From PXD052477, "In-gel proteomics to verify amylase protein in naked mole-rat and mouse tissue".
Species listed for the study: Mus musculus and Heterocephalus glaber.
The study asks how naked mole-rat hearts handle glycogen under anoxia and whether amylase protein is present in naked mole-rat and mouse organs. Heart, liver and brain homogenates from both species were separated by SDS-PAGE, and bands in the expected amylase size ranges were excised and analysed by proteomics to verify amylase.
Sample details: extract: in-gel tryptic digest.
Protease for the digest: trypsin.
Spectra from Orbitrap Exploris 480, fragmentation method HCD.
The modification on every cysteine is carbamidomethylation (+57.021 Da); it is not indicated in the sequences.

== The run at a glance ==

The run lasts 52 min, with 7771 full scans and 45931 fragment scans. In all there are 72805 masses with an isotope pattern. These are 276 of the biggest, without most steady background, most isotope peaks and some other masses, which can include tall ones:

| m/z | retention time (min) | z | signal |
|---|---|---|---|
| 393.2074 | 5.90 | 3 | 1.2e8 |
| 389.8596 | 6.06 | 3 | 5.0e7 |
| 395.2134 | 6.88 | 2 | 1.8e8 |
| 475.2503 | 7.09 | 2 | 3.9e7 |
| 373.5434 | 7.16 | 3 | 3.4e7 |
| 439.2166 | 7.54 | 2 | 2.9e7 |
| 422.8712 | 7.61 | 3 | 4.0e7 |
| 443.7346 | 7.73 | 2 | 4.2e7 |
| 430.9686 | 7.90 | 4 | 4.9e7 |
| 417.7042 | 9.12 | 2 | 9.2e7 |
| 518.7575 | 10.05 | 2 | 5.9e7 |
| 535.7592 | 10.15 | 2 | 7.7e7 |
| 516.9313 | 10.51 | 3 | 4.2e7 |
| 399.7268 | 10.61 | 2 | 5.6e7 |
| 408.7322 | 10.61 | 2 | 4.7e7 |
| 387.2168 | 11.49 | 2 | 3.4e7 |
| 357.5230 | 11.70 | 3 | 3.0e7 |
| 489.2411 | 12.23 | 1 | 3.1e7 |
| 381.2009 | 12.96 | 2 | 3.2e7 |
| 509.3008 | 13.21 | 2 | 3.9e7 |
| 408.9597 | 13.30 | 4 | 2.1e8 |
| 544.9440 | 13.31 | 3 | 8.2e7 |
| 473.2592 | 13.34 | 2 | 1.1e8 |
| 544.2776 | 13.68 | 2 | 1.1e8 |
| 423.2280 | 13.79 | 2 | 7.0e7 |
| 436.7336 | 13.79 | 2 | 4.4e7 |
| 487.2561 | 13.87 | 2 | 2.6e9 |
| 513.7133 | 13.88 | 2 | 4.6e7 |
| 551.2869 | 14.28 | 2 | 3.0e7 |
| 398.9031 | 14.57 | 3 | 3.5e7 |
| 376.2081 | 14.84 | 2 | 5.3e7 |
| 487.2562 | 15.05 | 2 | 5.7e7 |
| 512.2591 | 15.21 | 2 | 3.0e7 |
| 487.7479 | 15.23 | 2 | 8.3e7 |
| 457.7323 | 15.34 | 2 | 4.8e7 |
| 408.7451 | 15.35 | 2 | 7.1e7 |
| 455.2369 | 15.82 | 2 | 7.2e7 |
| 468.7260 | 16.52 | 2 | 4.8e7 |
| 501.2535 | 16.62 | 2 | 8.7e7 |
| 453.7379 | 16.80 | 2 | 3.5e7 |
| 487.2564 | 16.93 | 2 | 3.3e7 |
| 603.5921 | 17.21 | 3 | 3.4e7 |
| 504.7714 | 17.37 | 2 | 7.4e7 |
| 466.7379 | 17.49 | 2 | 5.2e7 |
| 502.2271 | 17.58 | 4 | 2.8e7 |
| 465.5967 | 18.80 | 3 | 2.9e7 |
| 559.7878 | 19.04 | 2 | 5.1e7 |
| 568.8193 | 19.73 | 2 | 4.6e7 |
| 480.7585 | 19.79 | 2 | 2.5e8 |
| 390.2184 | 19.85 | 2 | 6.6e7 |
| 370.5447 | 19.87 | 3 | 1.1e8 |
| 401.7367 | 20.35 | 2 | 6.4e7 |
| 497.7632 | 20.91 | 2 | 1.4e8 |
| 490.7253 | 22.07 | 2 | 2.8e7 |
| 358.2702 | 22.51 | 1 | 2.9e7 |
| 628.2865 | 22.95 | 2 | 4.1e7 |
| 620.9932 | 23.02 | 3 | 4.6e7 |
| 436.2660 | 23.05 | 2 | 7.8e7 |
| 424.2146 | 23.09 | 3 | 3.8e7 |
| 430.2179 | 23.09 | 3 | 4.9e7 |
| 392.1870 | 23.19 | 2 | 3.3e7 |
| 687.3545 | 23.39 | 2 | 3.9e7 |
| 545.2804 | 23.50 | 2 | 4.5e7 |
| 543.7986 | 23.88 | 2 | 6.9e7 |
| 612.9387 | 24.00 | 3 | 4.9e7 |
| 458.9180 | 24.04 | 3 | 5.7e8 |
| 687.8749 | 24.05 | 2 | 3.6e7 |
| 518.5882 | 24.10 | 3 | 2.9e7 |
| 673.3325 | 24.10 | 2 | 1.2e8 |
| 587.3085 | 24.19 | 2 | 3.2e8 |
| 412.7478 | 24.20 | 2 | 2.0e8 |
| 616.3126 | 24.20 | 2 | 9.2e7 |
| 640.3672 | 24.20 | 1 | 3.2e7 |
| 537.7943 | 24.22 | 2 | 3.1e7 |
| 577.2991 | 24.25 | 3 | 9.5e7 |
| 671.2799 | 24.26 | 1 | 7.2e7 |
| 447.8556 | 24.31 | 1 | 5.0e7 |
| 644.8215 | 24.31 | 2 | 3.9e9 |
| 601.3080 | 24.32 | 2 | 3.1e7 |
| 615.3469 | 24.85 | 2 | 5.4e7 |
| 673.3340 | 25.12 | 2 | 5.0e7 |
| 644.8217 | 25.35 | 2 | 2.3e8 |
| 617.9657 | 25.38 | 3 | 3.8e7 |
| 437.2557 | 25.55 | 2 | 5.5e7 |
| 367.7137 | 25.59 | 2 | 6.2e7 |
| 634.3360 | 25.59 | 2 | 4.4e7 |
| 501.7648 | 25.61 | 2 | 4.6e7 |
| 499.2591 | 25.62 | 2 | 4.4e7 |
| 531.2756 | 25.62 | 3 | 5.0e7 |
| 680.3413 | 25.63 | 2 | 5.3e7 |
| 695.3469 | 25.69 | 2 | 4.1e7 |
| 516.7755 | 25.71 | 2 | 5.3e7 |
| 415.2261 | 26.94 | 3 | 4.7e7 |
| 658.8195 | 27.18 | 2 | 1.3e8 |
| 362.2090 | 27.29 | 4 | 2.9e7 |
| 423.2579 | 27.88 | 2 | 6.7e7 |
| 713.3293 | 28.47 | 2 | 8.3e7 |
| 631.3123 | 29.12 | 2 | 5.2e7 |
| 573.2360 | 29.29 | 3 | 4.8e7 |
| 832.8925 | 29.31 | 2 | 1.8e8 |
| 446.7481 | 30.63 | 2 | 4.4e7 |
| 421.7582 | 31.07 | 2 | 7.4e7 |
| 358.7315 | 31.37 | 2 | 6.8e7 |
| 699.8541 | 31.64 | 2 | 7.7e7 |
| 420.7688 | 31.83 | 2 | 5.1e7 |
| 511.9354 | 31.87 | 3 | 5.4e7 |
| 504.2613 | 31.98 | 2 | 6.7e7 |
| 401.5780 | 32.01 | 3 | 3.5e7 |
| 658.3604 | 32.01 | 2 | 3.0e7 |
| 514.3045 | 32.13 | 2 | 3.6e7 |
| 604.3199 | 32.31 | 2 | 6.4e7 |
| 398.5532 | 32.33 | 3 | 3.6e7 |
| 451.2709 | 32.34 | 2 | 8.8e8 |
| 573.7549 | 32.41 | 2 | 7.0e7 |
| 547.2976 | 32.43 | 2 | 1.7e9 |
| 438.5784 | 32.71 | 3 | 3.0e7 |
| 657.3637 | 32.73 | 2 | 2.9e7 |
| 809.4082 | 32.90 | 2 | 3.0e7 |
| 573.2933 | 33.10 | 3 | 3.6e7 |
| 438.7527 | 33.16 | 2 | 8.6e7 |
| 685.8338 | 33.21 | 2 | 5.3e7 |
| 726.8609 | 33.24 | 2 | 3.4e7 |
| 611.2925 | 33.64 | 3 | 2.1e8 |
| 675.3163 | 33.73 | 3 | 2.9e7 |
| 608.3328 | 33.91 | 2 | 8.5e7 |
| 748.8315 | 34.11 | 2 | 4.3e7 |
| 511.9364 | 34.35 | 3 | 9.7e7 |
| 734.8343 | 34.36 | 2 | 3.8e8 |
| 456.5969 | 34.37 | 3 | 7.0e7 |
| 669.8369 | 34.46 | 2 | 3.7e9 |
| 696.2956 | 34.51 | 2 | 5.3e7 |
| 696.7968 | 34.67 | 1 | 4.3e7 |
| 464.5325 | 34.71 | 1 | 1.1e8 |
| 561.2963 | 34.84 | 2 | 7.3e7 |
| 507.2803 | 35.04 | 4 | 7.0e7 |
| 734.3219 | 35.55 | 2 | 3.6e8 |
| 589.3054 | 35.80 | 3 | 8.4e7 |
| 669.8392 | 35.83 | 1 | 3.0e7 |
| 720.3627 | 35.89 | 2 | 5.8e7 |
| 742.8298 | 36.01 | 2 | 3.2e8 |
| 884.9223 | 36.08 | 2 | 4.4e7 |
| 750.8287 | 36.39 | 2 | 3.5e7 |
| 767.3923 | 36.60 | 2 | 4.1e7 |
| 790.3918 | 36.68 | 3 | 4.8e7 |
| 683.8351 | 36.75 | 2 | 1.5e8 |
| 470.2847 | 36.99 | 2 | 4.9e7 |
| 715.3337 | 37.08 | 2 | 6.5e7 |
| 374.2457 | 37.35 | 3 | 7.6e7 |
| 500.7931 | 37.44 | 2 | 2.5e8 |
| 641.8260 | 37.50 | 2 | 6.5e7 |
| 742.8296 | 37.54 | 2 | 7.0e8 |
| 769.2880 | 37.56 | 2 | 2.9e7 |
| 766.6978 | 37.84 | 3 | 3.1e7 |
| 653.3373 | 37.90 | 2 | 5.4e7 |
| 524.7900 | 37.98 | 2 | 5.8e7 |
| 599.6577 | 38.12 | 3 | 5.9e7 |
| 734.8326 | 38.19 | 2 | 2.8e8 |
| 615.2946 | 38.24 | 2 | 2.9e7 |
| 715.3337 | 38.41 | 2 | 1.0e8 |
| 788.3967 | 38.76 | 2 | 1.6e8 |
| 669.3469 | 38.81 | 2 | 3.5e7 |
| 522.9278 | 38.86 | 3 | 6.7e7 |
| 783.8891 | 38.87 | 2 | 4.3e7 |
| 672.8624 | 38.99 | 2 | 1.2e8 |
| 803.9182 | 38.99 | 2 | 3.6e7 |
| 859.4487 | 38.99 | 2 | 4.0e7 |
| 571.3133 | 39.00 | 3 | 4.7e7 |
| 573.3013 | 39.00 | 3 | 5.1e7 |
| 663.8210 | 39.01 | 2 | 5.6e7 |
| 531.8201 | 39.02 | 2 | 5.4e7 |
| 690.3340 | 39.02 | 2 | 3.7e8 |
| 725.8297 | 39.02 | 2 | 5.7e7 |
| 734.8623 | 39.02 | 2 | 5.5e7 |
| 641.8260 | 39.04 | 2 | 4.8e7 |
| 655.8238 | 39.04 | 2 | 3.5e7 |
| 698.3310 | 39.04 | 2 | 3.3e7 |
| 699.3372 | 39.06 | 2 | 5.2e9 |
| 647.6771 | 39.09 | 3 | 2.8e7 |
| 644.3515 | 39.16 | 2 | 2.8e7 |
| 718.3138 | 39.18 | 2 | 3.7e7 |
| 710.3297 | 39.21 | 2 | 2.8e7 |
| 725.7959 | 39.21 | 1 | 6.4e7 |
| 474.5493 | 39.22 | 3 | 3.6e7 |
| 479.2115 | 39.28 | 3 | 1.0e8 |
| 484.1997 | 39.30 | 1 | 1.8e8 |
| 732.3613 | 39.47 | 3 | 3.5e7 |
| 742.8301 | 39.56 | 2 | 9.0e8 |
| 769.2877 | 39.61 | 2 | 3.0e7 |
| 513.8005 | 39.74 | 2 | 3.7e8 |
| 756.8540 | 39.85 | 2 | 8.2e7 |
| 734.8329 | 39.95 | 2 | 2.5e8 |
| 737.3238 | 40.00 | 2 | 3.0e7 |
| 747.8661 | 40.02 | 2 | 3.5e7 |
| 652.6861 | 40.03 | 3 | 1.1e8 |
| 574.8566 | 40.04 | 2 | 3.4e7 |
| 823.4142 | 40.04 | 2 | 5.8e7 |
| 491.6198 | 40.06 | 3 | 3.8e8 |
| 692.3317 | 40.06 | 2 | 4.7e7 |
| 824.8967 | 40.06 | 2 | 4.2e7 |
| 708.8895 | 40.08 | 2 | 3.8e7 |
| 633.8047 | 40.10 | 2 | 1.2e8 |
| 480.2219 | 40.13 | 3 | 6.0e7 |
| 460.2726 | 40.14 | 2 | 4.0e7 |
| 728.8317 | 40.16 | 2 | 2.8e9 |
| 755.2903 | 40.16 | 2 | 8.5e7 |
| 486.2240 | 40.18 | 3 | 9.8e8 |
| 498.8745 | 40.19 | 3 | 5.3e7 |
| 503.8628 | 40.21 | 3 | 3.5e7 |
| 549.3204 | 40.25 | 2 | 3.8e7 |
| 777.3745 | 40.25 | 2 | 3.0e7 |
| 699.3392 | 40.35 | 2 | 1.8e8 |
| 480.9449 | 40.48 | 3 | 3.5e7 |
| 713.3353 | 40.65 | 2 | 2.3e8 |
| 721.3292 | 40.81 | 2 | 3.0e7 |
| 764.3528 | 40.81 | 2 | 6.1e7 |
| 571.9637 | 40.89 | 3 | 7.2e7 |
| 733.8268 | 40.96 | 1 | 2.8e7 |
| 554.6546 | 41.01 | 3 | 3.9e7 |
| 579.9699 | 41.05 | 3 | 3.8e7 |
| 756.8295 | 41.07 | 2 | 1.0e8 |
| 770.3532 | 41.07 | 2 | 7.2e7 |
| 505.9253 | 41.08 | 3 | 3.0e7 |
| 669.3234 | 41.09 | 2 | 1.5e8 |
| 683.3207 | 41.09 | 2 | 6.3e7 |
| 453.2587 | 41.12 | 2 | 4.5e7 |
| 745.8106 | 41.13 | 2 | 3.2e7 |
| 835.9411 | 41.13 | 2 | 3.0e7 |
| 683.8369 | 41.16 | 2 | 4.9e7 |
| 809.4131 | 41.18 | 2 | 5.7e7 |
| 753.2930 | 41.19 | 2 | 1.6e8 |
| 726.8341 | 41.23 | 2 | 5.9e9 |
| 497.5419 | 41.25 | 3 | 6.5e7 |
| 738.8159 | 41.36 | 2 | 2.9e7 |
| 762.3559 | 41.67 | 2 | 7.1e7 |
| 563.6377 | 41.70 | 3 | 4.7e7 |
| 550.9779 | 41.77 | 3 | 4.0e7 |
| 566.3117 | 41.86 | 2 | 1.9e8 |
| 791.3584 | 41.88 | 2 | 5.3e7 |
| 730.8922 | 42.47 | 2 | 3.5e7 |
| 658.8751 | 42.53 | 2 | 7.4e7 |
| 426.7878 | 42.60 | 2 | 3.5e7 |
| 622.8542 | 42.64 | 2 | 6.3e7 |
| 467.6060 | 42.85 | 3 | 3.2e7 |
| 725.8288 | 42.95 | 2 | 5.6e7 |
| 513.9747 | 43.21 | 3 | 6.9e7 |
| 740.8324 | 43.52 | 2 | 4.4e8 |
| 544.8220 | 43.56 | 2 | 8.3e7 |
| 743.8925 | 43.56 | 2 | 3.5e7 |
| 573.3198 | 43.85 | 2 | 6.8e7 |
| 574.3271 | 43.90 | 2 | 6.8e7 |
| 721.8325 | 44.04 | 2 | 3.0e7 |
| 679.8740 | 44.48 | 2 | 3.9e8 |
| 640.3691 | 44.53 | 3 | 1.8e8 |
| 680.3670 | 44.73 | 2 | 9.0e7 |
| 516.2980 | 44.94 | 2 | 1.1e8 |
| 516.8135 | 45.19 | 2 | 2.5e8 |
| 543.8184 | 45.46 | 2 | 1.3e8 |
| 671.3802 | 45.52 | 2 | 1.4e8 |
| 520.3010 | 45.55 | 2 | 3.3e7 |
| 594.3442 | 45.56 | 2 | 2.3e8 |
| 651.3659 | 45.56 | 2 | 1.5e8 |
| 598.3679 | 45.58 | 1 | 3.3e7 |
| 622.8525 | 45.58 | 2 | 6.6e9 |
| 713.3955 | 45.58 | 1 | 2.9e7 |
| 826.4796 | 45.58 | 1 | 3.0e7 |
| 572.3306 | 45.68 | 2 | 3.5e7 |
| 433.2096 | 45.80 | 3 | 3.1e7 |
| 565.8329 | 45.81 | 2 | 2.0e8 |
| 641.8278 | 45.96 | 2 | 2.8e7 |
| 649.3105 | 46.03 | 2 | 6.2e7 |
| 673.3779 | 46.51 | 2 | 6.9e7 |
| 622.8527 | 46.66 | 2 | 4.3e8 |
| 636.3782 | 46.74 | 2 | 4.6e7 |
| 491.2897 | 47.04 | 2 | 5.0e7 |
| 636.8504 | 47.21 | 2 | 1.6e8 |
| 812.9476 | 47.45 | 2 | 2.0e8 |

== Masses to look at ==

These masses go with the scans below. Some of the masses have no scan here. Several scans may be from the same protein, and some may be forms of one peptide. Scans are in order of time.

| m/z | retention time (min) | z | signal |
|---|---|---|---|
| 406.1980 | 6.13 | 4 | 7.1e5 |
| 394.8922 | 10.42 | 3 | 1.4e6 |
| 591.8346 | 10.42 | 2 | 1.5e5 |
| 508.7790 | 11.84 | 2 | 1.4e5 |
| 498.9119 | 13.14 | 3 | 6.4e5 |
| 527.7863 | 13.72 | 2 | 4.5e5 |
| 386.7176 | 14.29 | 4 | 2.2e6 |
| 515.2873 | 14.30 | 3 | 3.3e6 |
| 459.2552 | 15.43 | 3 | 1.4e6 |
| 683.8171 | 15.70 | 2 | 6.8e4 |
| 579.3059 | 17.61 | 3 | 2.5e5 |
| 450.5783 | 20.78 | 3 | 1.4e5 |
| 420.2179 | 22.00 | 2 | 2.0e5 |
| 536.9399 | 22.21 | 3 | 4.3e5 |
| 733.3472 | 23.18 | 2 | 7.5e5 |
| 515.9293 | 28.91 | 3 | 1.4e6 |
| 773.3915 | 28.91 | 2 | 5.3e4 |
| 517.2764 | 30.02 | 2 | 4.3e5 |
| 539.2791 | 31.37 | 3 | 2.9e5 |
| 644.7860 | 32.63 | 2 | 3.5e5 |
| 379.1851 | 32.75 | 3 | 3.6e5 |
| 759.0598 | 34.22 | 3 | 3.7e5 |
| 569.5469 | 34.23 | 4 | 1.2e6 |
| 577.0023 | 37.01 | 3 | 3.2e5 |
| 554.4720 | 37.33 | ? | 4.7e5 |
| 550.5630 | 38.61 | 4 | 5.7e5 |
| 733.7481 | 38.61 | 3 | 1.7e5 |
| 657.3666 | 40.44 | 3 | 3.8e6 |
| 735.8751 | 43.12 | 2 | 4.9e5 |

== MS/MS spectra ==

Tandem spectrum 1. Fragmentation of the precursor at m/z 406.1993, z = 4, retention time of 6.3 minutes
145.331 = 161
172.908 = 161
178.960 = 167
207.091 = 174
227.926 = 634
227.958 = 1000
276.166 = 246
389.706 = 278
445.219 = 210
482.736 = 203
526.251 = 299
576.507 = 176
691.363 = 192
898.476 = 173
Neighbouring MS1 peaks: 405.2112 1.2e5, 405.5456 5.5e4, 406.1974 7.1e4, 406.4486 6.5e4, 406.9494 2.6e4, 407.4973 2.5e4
Leading candidate: EKPSESGESGTKETR
Confidence in the match: 90%
Assignments:
276.166	y2
691.363	y6
389.706	y7 2+
482.736	y9 2+
526.251	y10 2+
445.219	y8-H2O 2+

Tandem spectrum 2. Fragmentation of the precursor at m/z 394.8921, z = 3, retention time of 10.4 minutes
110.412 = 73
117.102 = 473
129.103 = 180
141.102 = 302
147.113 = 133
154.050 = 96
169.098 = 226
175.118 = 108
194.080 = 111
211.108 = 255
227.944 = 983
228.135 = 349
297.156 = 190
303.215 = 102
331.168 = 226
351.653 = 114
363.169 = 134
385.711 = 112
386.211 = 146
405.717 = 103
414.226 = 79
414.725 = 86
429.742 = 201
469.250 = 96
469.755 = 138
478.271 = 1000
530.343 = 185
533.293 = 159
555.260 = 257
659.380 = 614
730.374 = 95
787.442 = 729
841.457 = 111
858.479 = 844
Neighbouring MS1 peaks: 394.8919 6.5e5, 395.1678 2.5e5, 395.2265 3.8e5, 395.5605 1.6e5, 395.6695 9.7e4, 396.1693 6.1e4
Leading candidate: VQPAQEQVRK
Confidence in the match: 99%
Assignments:
147.113	y1
303.215	y2
530.343	y4
659.380	y5
787.442	y6
858.479	y7
429.742	y7 2+
478.271	y8 2+
228.135	b2
129.103	y1-H2O
385.711	y6-NH3 2+
841.457	y7-NH3
469.755	y8-NH3 2+
533.293	y9-H2O 2+
211.108	b2-NH3
141.102	int. PA-CO
169.098	int. PA
297.156	int. QPA

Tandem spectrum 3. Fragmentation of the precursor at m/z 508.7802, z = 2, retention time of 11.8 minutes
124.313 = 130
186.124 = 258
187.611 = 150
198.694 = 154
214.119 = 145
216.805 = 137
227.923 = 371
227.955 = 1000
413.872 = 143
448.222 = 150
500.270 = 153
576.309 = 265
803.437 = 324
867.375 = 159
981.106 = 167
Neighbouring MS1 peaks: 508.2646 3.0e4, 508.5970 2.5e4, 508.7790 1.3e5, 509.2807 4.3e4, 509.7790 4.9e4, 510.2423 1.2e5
Leading candidate: NVNIKEGSR
Confidence in the match: 90%
Assignments:
448.222	y4
576.309	y5
803.437	y7
214.119	b2
186.124	a2
500.270	p-NH3 2+

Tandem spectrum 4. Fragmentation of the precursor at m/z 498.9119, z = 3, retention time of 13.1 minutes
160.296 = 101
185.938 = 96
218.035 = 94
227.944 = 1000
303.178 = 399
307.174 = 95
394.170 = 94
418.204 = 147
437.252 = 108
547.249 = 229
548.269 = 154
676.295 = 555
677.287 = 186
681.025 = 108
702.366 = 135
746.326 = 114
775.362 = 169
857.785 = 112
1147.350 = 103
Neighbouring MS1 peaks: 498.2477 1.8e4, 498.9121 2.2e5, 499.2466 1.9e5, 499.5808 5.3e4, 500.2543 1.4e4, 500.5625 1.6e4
Leading candidate: KYQQATVEEDQR
Confidence in the match: 90%
Assignments:
303.178	y2
418.204	y3
547.249	y4
676.295	y5
775.362	y6
702.366	b6-H2O

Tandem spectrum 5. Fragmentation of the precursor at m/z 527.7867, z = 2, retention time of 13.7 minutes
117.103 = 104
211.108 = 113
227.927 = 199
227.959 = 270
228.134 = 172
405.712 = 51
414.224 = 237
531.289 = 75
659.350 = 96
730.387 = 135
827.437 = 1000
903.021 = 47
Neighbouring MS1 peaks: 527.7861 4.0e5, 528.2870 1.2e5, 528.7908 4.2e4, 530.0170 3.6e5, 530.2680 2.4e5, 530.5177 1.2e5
Compared with scan 2, the neutral mass is about 128.10 Da lighter. Shared peaks include scan 2's b2. Shifted by that mass, divided by the ion's charge: scan 2's y5 to 531.289 (y4 here), y6 to 659.350 (y5 here), y7 to 730.387 (y6 here), y8 2+ to 414.224 (y7 2+ here).
Leading candidate: VQPAQEQVR
Confidence in the match: 99%
Assignments:
531.289	y4
659.350	y5
730.387	y6
827.437	y7
414.224	y7 2+
228.134	b2
405.712	y7-NH3 2+
211.108	b2-NH3

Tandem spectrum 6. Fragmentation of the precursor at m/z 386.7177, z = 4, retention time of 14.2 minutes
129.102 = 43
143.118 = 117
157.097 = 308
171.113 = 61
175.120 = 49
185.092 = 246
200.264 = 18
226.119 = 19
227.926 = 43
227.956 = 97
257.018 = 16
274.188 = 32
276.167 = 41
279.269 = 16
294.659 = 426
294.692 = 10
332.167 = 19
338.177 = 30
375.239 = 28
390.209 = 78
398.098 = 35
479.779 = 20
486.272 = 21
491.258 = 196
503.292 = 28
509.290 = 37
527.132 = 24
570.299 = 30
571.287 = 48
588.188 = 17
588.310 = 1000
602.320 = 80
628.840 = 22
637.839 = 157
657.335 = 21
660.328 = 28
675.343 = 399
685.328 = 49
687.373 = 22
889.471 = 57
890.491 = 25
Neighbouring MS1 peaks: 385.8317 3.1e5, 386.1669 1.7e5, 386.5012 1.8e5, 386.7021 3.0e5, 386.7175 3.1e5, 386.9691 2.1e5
Leading candidate: VAVAADKTKEQEVR
Confidence in the match: 99%
Assignments:
175.120	y1
274.188	y2
660.328	y5
889.471	y7
509.290	y8 2+
602.320	y10 2+
637.839	y11 2+
687.373	y12 2+
171.113	b2
628.840	y11-H2O 2+
143.118	a2

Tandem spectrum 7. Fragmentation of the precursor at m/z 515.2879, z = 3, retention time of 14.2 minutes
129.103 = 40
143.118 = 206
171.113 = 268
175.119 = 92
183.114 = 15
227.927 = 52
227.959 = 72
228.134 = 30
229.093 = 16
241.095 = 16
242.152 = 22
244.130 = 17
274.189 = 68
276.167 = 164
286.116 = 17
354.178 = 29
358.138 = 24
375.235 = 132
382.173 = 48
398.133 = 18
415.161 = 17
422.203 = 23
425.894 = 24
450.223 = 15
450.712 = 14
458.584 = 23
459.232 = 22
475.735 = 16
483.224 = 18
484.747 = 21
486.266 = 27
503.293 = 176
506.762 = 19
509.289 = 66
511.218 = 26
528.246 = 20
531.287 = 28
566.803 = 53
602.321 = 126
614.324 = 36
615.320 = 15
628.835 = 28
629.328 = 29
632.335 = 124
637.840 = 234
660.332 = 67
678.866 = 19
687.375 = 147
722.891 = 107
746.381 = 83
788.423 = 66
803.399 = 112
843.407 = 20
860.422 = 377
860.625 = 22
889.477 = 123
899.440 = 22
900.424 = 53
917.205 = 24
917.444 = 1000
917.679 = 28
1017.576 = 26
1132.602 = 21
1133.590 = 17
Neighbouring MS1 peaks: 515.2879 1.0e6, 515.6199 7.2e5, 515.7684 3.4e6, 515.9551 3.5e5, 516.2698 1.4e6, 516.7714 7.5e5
Same neutral mass as scan 6, at another charge and at about the same time. The peaks in common include that scan's y1, y2, y5, y7, y8 2+, y10 2+, y11 2+ and y12 2+.
Leading candidate: VAVAADKTKEQEVR
Confidence in the match: 99%
Assignments:
175.119	y1
274.189	y2
531.287	y4
660.332	y5
788.423	y6
889.477	y7
1017.576	y8
509.289	y8 2+
1132.602	y9
566.803	y9 2+
602.321	y10 2+
637.840	y11 2+
687.375	y12 2+
458.584	y12 3+
722.891	y13 2+
171.113	b2
628.835	y11-H2O 2+
629.328	y11-NH3 2+
678.866	y12-NH3 2+
143.118	a2
242.152	int. AVA

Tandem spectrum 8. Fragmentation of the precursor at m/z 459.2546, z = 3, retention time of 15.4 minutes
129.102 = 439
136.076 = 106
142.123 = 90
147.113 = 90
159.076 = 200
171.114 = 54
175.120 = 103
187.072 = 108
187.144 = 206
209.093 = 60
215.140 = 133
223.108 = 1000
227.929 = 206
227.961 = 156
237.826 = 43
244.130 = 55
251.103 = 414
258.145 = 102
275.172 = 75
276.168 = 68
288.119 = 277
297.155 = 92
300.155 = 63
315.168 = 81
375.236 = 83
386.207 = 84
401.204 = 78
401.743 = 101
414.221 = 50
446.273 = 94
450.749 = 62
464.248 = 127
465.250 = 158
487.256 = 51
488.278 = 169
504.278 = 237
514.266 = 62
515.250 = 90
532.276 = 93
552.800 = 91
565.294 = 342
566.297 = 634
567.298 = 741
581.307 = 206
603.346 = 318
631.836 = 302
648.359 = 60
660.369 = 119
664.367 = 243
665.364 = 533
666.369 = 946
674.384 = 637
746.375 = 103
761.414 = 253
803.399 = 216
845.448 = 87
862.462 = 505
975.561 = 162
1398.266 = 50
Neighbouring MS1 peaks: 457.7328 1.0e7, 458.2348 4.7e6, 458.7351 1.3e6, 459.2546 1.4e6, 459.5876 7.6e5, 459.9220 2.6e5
Leading candidate: ITGEITTKQEQK
Confidence in the match: 99%
Assignments:
147.113	y1
275.172	y2
532.276	y4
660.369	y5
761.414	y6
862.462	y7
975.561	y8
488.278	y8 2+
552.800	y9 2+
581.307	y10 2+
631.836	y11 2+
215.140	b2
401.204	b4
129.102	y1-H2O
258.145	y2-NH3
386.207	y3-H2O
514.266	y4-H2O
515.250	y4-NH3
845.448	y7-NH3
187.144	a2
288.119	int. TGE
300.155	int. GEI
487.256	int. TKQE

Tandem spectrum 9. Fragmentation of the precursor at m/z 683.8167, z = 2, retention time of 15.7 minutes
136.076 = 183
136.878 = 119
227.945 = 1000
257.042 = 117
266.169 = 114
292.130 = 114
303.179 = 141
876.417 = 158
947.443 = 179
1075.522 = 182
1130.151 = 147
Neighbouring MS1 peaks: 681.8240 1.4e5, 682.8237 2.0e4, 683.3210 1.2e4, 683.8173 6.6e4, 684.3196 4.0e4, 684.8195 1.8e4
Leading candidate: YQQATVEEDQR
Confidence in the match: 90%
Assignments:
303.179	y2
876.417	y7
947.443	y8
1075.522	y9
292.130	b2
136.076	immonium Y

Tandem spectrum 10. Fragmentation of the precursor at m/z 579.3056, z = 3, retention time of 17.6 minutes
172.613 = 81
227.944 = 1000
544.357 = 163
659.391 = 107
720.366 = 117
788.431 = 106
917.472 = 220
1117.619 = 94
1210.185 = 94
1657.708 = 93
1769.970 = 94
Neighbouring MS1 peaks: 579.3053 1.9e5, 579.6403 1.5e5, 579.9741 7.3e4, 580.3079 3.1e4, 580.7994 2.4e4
Relative to scan 4, the neutral mass is about 241.18 Da heavier. Shifted by that mass: scan 4's y2 to 544.357 (y4 here), y3 to 659.391 (y5 here), y4 to 788.431 (y6 here), y5 to 917.472 (y7 here).
Leading candidate: KYQQATVEEDQRIK
Confidence in the match: 90%
Assignments:
544.357	y4
659.391	y5
788.431	y6
917.472	y7
720.366	b6

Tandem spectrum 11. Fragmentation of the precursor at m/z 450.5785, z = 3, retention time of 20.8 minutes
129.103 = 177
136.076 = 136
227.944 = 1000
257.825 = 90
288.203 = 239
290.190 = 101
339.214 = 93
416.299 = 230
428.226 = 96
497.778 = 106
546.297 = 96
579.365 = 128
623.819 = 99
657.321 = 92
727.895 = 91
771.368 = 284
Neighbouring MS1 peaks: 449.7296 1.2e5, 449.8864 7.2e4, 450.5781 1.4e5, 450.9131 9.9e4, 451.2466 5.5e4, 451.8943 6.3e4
Leading candidate: EIREGADYKLR
Confidence in the match: 90%
Assignments:
288.203	y2
416.299	y3
579.365	y4
290.190	y4 2+
771.368	b7
136.076	immonium Y

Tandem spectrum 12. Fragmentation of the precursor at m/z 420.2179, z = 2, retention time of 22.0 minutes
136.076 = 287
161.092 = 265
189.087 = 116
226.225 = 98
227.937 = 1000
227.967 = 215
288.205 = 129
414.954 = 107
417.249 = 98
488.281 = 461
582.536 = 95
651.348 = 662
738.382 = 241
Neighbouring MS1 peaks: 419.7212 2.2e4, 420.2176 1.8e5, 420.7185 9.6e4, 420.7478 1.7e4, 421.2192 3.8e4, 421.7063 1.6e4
Leading candidate: TSYAELR
Confidence in the match: 99%
Assignments:
288.205	y2
417.249	y3
488.281	y4
651.348	y5
738.382	y6
189.087	b2
161.092	a2
136.076	immonium Y

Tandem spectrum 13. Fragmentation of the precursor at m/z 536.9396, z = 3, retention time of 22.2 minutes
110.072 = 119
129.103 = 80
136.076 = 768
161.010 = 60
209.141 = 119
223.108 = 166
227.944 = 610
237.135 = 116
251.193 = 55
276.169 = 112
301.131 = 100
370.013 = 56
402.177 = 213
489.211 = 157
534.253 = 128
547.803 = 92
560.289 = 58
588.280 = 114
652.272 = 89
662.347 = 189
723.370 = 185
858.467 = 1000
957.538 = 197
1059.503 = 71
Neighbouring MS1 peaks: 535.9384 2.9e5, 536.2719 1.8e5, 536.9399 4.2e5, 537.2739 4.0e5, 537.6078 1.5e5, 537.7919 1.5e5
Leading candidate: YSTYHVPVKEETR
Confidence in the match: 99%
Assignments:
276.169	y2
534.253	y4
662.347	y5
858.467	y7
957.538	y8
547.803	y9 2+
723.370	y12 2+
652.272	b5
223.108	a2
209.141	int. HV-CO
237.135	int. HV
301.131	int. YH
402.177	int. TYH
489.211	int. STYH
110.072	immonium H
136.076	immonium Y

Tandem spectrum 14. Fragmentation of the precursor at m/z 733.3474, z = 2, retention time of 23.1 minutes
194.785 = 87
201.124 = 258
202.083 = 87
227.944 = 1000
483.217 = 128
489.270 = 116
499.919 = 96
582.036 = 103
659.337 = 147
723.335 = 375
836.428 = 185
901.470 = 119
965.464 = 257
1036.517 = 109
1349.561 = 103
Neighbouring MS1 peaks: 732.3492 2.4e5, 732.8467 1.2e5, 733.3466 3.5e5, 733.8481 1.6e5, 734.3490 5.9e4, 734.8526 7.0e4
Leading candidate: EVSNAEISM(+15.99)GDVAK
Confidence in the match: 90%
Assignments:
489.270	y5
723.335	y7
836.428	y8
965.464	y9
1036.517	y10
659.337	y7-CH4SO
901.470	y9-CH4SO
483.217	b5-H2O
201.124	a2
202.083	int. SN

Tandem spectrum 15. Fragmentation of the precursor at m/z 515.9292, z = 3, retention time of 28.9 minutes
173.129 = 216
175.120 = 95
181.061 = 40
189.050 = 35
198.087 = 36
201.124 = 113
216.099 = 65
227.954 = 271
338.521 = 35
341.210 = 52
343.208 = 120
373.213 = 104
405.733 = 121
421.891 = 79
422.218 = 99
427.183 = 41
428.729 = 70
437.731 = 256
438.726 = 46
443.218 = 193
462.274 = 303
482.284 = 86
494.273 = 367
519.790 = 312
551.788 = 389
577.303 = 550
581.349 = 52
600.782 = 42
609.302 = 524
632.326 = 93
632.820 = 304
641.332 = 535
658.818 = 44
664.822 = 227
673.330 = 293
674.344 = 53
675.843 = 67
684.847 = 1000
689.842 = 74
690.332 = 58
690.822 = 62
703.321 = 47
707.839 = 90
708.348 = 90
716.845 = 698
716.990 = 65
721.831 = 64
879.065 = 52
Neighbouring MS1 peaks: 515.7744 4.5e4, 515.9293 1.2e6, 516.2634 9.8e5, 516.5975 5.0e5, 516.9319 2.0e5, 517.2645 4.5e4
Leading candidate: LSQDDLEM(+15.99)VRPAR
Confidence in the match: 99%
Assignments:
175.120	y1
343.208	y3
373.213	y6 2+
437.731	y7 2+
494.273	y8 2+
551.788	y9 2+
609.302	y10 2+
673.330	y11 2+
716.845	y12 2+
201.124	b2
482.284	y4-NH3
581.349	y5-NH3
341.210	y6-CH4SO 2+
405.733	y7-CH4SO 2+
428.729	y7-H2O 2+
462.274	y8-CH4SO 2+
519.790	y9-CH4SO 2+
577.303	y10-CH4SO 2+
600.782	y10-NH3 2+
641.332	y11-CH4SO 2+
664.822	y11-NH3 2+
684.847	y12-CH4SO 2+
707.839	y12-H2O 2+
427.183	b4-NH3
173.129	a2
198.087	int. SQ-H2O
216.099	int. SQ
708.348	y12-H2O 2+ iso1

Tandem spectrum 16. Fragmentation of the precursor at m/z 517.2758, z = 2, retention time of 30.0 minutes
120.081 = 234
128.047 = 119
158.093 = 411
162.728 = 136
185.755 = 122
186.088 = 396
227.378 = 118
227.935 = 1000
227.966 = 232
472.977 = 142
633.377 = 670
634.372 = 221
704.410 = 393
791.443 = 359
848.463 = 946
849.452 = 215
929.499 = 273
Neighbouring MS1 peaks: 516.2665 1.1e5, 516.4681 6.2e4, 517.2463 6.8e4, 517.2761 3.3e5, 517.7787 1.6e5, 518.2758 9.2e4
Leading candidate: NAGSAPIFTR
Confidence in the match: 90%
Assignments:
633.377	y5
704.410	y6
791.443	y7
848.463	y8
186.088	b2
158.093	a2
120.081	immonium F

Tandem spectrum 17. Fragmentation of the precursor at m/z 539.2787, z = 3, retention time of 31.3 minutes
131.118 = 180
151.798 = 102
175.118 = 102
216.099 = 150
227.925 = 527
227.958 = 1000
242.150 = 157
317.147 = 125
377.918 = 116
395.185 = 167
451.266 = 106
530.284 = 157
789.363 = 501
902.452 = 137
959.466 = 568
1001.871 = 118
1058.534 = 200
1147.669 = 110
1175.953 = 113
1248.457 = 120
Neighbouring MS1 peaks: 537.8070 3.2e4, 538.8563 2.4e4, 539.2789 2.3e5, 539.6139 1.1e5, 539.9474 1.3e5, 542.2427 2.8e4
Leading candidate: IQSQTVGLGSDAHFR
Confidence in the match: 99%
Assignments:
175.118	y1
530.284	y4
789.363	y7
395.185	y7 2+
902.452	y8
959.466	y9
1058.534	y10
242.150	b2
216.099	int. QS
317.147	int. SQT

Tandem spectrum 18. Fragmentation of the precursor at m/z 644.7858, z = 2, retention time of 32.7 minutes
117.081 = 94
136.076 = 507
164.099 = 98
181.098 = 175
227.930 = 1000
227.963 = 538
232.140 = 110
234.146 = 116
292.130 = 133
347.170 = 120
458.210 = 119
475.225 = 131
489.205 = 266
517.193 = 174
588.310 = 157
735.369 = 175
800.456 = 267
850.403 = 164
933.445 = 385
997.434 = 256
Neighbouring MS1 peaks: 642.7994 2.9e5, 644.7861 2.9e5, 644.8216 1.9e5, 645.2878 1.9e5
Leading candidate: YQM(+15.99)DFLQDGR
Confidence in the match: 99%
Assignments:
232.140	y2
347.170	y3
475.225	y4
588.310	y5
735.369	y6
850.403	y7
997.434	y8
292.130	b2
933.445	y8-CH4SO
136.076	immonium Y

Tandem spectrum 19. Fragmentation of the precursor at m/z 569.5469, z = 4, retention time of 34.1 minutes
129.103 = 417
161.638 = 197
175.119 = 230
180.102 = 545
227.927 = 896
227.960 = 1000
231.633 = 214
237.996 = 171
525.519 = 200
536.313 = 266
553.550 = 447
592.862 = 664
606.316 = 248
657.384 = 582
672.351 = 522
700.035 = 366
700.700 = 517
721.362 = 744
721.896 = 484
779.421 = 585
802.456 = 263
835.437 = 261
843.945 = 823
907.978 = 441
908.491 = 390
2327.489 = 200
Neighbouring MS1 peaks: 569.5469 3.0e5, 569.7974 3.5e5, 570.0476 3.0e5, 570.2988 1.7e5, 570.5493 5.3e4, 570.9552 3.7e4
Leading candidate: IM(+15.99)AEKEDEELLRPVTTTQR
Confidence in the match: 99%
Assignments:
175.119	y1
606.316	y5
802.456	y7
536.313	y9 2+
592.862	y10 2+
657.384	y11 2+
721.896	y12 2+
779.421	y13 2+
843.945	y14 2+
907.978	y15 2+
672.351	y17 3+
721.362	y18 3+
835.437	b14 2+
553.550	p-CH4SO 4+

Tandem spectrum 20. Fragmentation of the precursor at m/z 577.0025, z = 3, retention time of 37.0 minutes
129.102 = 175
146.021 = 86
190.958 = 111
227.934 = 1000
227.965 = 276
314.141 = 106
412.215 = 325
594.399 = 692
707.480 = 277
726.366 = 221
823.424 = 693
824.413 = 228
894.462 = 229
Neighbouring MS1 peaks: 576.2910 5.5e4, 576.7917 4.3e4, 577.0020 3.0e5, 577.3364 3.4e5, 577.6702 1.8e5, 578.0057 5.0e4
Leading candidate: AVKPVVIQAPSETYVK
Confidence in the match: 90%
Assignments:
726.366	y6
823.424	y7
412.215	y7 2+
894.462	y8
594.399	b6
707.480	b7
129.102	y1-H2O

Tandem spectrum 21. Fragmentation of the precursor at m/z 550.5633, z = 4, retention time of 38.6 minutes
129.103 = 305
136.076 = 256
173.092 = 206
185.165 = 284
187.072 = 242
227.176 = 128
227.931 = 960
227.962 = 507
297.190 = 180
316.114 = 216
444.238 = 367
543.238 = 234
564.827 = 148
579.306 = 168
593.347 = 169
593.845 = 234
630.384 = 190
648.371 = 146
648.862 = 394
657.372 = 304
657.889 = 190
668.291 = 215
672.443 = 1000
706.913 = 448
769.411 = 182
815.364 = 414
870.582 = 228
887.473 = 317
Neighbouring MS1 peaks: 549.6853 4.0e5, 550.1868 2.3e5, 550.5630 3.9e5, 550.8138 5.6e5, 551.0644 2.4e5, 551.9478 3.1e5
Leading candidate: ATSTAELLVQGEEVVPAKKTK
Confidence in the match: 90%
Assignments:
672.443	y6
870.582	y8
564.827	y10 2+
593.347	y11 2+
657.372	y12 2+
706.913	y13 2+
173.092	b2
129.103	y1-H2O
648.371	y12-H2O 2+
648.862	y12-NH3 2+
543.238	b6-H2O
769.411	b8-H2O
187.072	int. GE
227.176	int. LL
297.190	int. PAK
316.114	int. GEE
593.845	y11 2+ iso1

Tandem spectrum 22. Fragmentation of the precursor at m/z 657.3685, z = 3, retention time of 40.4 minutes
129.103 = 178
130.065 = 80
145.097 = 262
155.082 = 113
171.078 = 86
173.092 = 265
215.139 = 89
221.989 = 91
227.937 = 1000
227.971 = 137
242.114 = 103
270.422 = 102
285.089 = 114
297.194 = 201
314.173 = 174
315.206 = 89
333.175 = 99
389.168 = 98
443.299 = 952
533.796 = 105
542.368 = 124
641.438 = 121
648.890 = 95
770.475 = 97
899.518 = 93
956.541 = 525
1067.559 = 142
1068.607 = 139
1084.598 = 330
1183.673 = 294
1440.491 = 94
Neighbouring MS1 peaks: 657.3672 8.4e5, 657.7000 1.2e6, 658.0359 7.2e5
Compared with scan 21, the neutral mass is about 229.14 Da lighter. The peaks in common include scan 21's b2. Moved by the same mass: scan 21's y6 to 443.299 (y4 here), y8 to 641.438 (y6 here).
Leading candidate: ATSTAELLVQGEEVVPAKK
Confidence in the match: 99%
Assignments:
443.299	y4
542.368	y5
641.438	y6
770.475	y7
899.518	y8
956.541	y9
1084.598	y10
1183.673	y11
648.890	y12 2+
173.092	b2
129.103	y1-H2O
1067.559	y10-NH3
533.796	y10-H2O 2+
155.082	b2-H2O
242.114	b3-H2O
145.097	a2
297.194	int. PAK
314.173	int. AEL
389.168	int. STAE

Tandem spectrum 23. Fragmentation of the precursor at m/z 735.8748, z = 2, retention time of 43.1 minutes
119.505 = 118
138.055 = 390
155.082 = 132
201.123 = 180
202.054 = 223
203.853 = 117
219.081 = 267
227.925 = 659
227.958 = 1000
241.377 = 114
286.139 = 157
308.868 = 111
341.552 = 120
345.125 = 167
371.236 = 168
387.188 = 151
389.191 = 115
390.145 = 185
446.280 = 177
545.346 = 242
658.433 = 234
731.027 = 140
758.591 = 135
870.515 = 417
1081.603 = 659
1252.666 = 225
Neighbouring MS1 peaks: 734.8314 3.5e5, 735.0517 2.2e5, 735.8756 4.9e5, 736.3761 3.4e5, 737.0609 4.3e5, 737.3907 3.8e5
Leading candidate: AM(+15.99)GNPNPDIVWLK
Confidence in the match: 99%
Assignments:
446.280	y3
545.346	y4
658.433	y5
870.515	y7
1081.603	y9
1252.666	y11
219.081	b2
390.145	b4
155.082	b2-CH4SO

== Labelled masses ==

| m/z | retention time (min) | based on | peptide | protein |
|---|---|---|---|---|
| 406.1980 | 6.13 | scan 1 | EKPSESGESGTKETR | Ttn |
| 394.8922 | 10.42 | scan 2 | VQPAQEQVRK | Ttn |
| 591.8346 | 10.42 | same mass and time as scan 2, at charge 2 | VQPAQEQVRK | Ttn |
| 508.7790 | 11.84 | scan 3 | NVNIKEGSR | Ttn |
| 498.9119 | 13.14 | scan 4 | KYQQATVEEDQR | Ttn |
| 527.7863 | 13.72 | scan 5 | VQPAQEQVR | Ttn |
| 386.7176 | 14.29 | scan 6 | VAVAADKTKEQEVR | Ttn |
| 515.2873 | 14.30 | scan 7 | VAVAADKTKEQEVR | Ttn |
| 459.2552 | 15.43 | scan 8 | ITGEITTKQEQK | Ttn |
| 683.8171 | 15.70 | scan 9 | YQQATVEEDQR | Ttn |
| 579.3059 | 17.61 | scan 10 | KYQQATVEEDQRIK | Ttn |
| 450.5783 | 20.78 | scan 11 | EIREGADYKLR | Ttn |
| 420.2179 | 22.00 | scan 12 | TSYAELR | Ttn |
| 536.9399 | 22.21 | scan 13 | YSTYHVPVKEETR | Ttn |
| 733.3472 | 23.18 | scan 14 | EVSNAEISM(+15.99)GDVAK | Ttn |
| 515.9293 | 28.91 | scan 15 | LSQDDLEM(+15.99)VRPAR | Ttn |
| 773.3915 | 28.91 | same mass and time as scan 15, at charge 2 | LSQDDLEM(+15.99)VRPAR | Ttn |
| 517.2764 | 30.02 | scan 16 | NAGSAPIFTR | Ttn |
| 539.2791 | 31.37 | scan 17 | IQSQTVGLGSDAHFR | Ttn |
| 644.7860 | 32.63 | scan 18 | YQM(+15.99)DFLQDGR | Ttn |
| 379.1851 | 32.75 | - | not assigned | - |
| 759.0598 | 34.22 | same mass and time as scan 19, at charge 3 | IM(+15.99)AEKEDEELLRPVTTTQR | Ttn |
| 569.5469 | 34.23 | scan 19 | IM(+15.99)AEKEDEELLRPVTTTQR | Ttn |
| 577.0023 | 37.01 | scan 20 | AVKPVVIQAPSETYVK | Ttn |
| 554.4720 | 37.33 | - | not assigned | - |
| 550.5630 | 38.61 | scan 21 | ATSTAELLVQGEEVVPAKKTK | Ttn |
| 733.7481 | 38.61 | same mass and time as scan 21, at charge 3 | ATSTAELLVQGEEVVPAKKTK | Ttn |
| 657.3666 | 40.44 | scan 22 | ATSTAELLVQGEEVVPAKK | Ttn |
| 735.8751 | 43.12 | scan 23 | AM(+15.99)GNPNPDIVWLK | Ttn |

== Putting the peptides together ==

- Scans 1, 2, 3, 4, 5, 6, 7, 8, 9, 10, 11, 12, 13, 14, 15, 16, 17, 18, 19, 20, 21, 22 and 23: 22 peptides of Titin (Ttn, A0AAX6S487, Heterocephalus glaber). These scans cover residues 185-205, 461-470, 480-493, 538-549, 626-641, 1198-1207, 1420-1428, 1435-1447, 1940-1954, 3354-3377, 4109-4123, 15997-16007, 32911-32924, 32988-33000, 33092-33111 and 33128-33146 of its 34360 residues.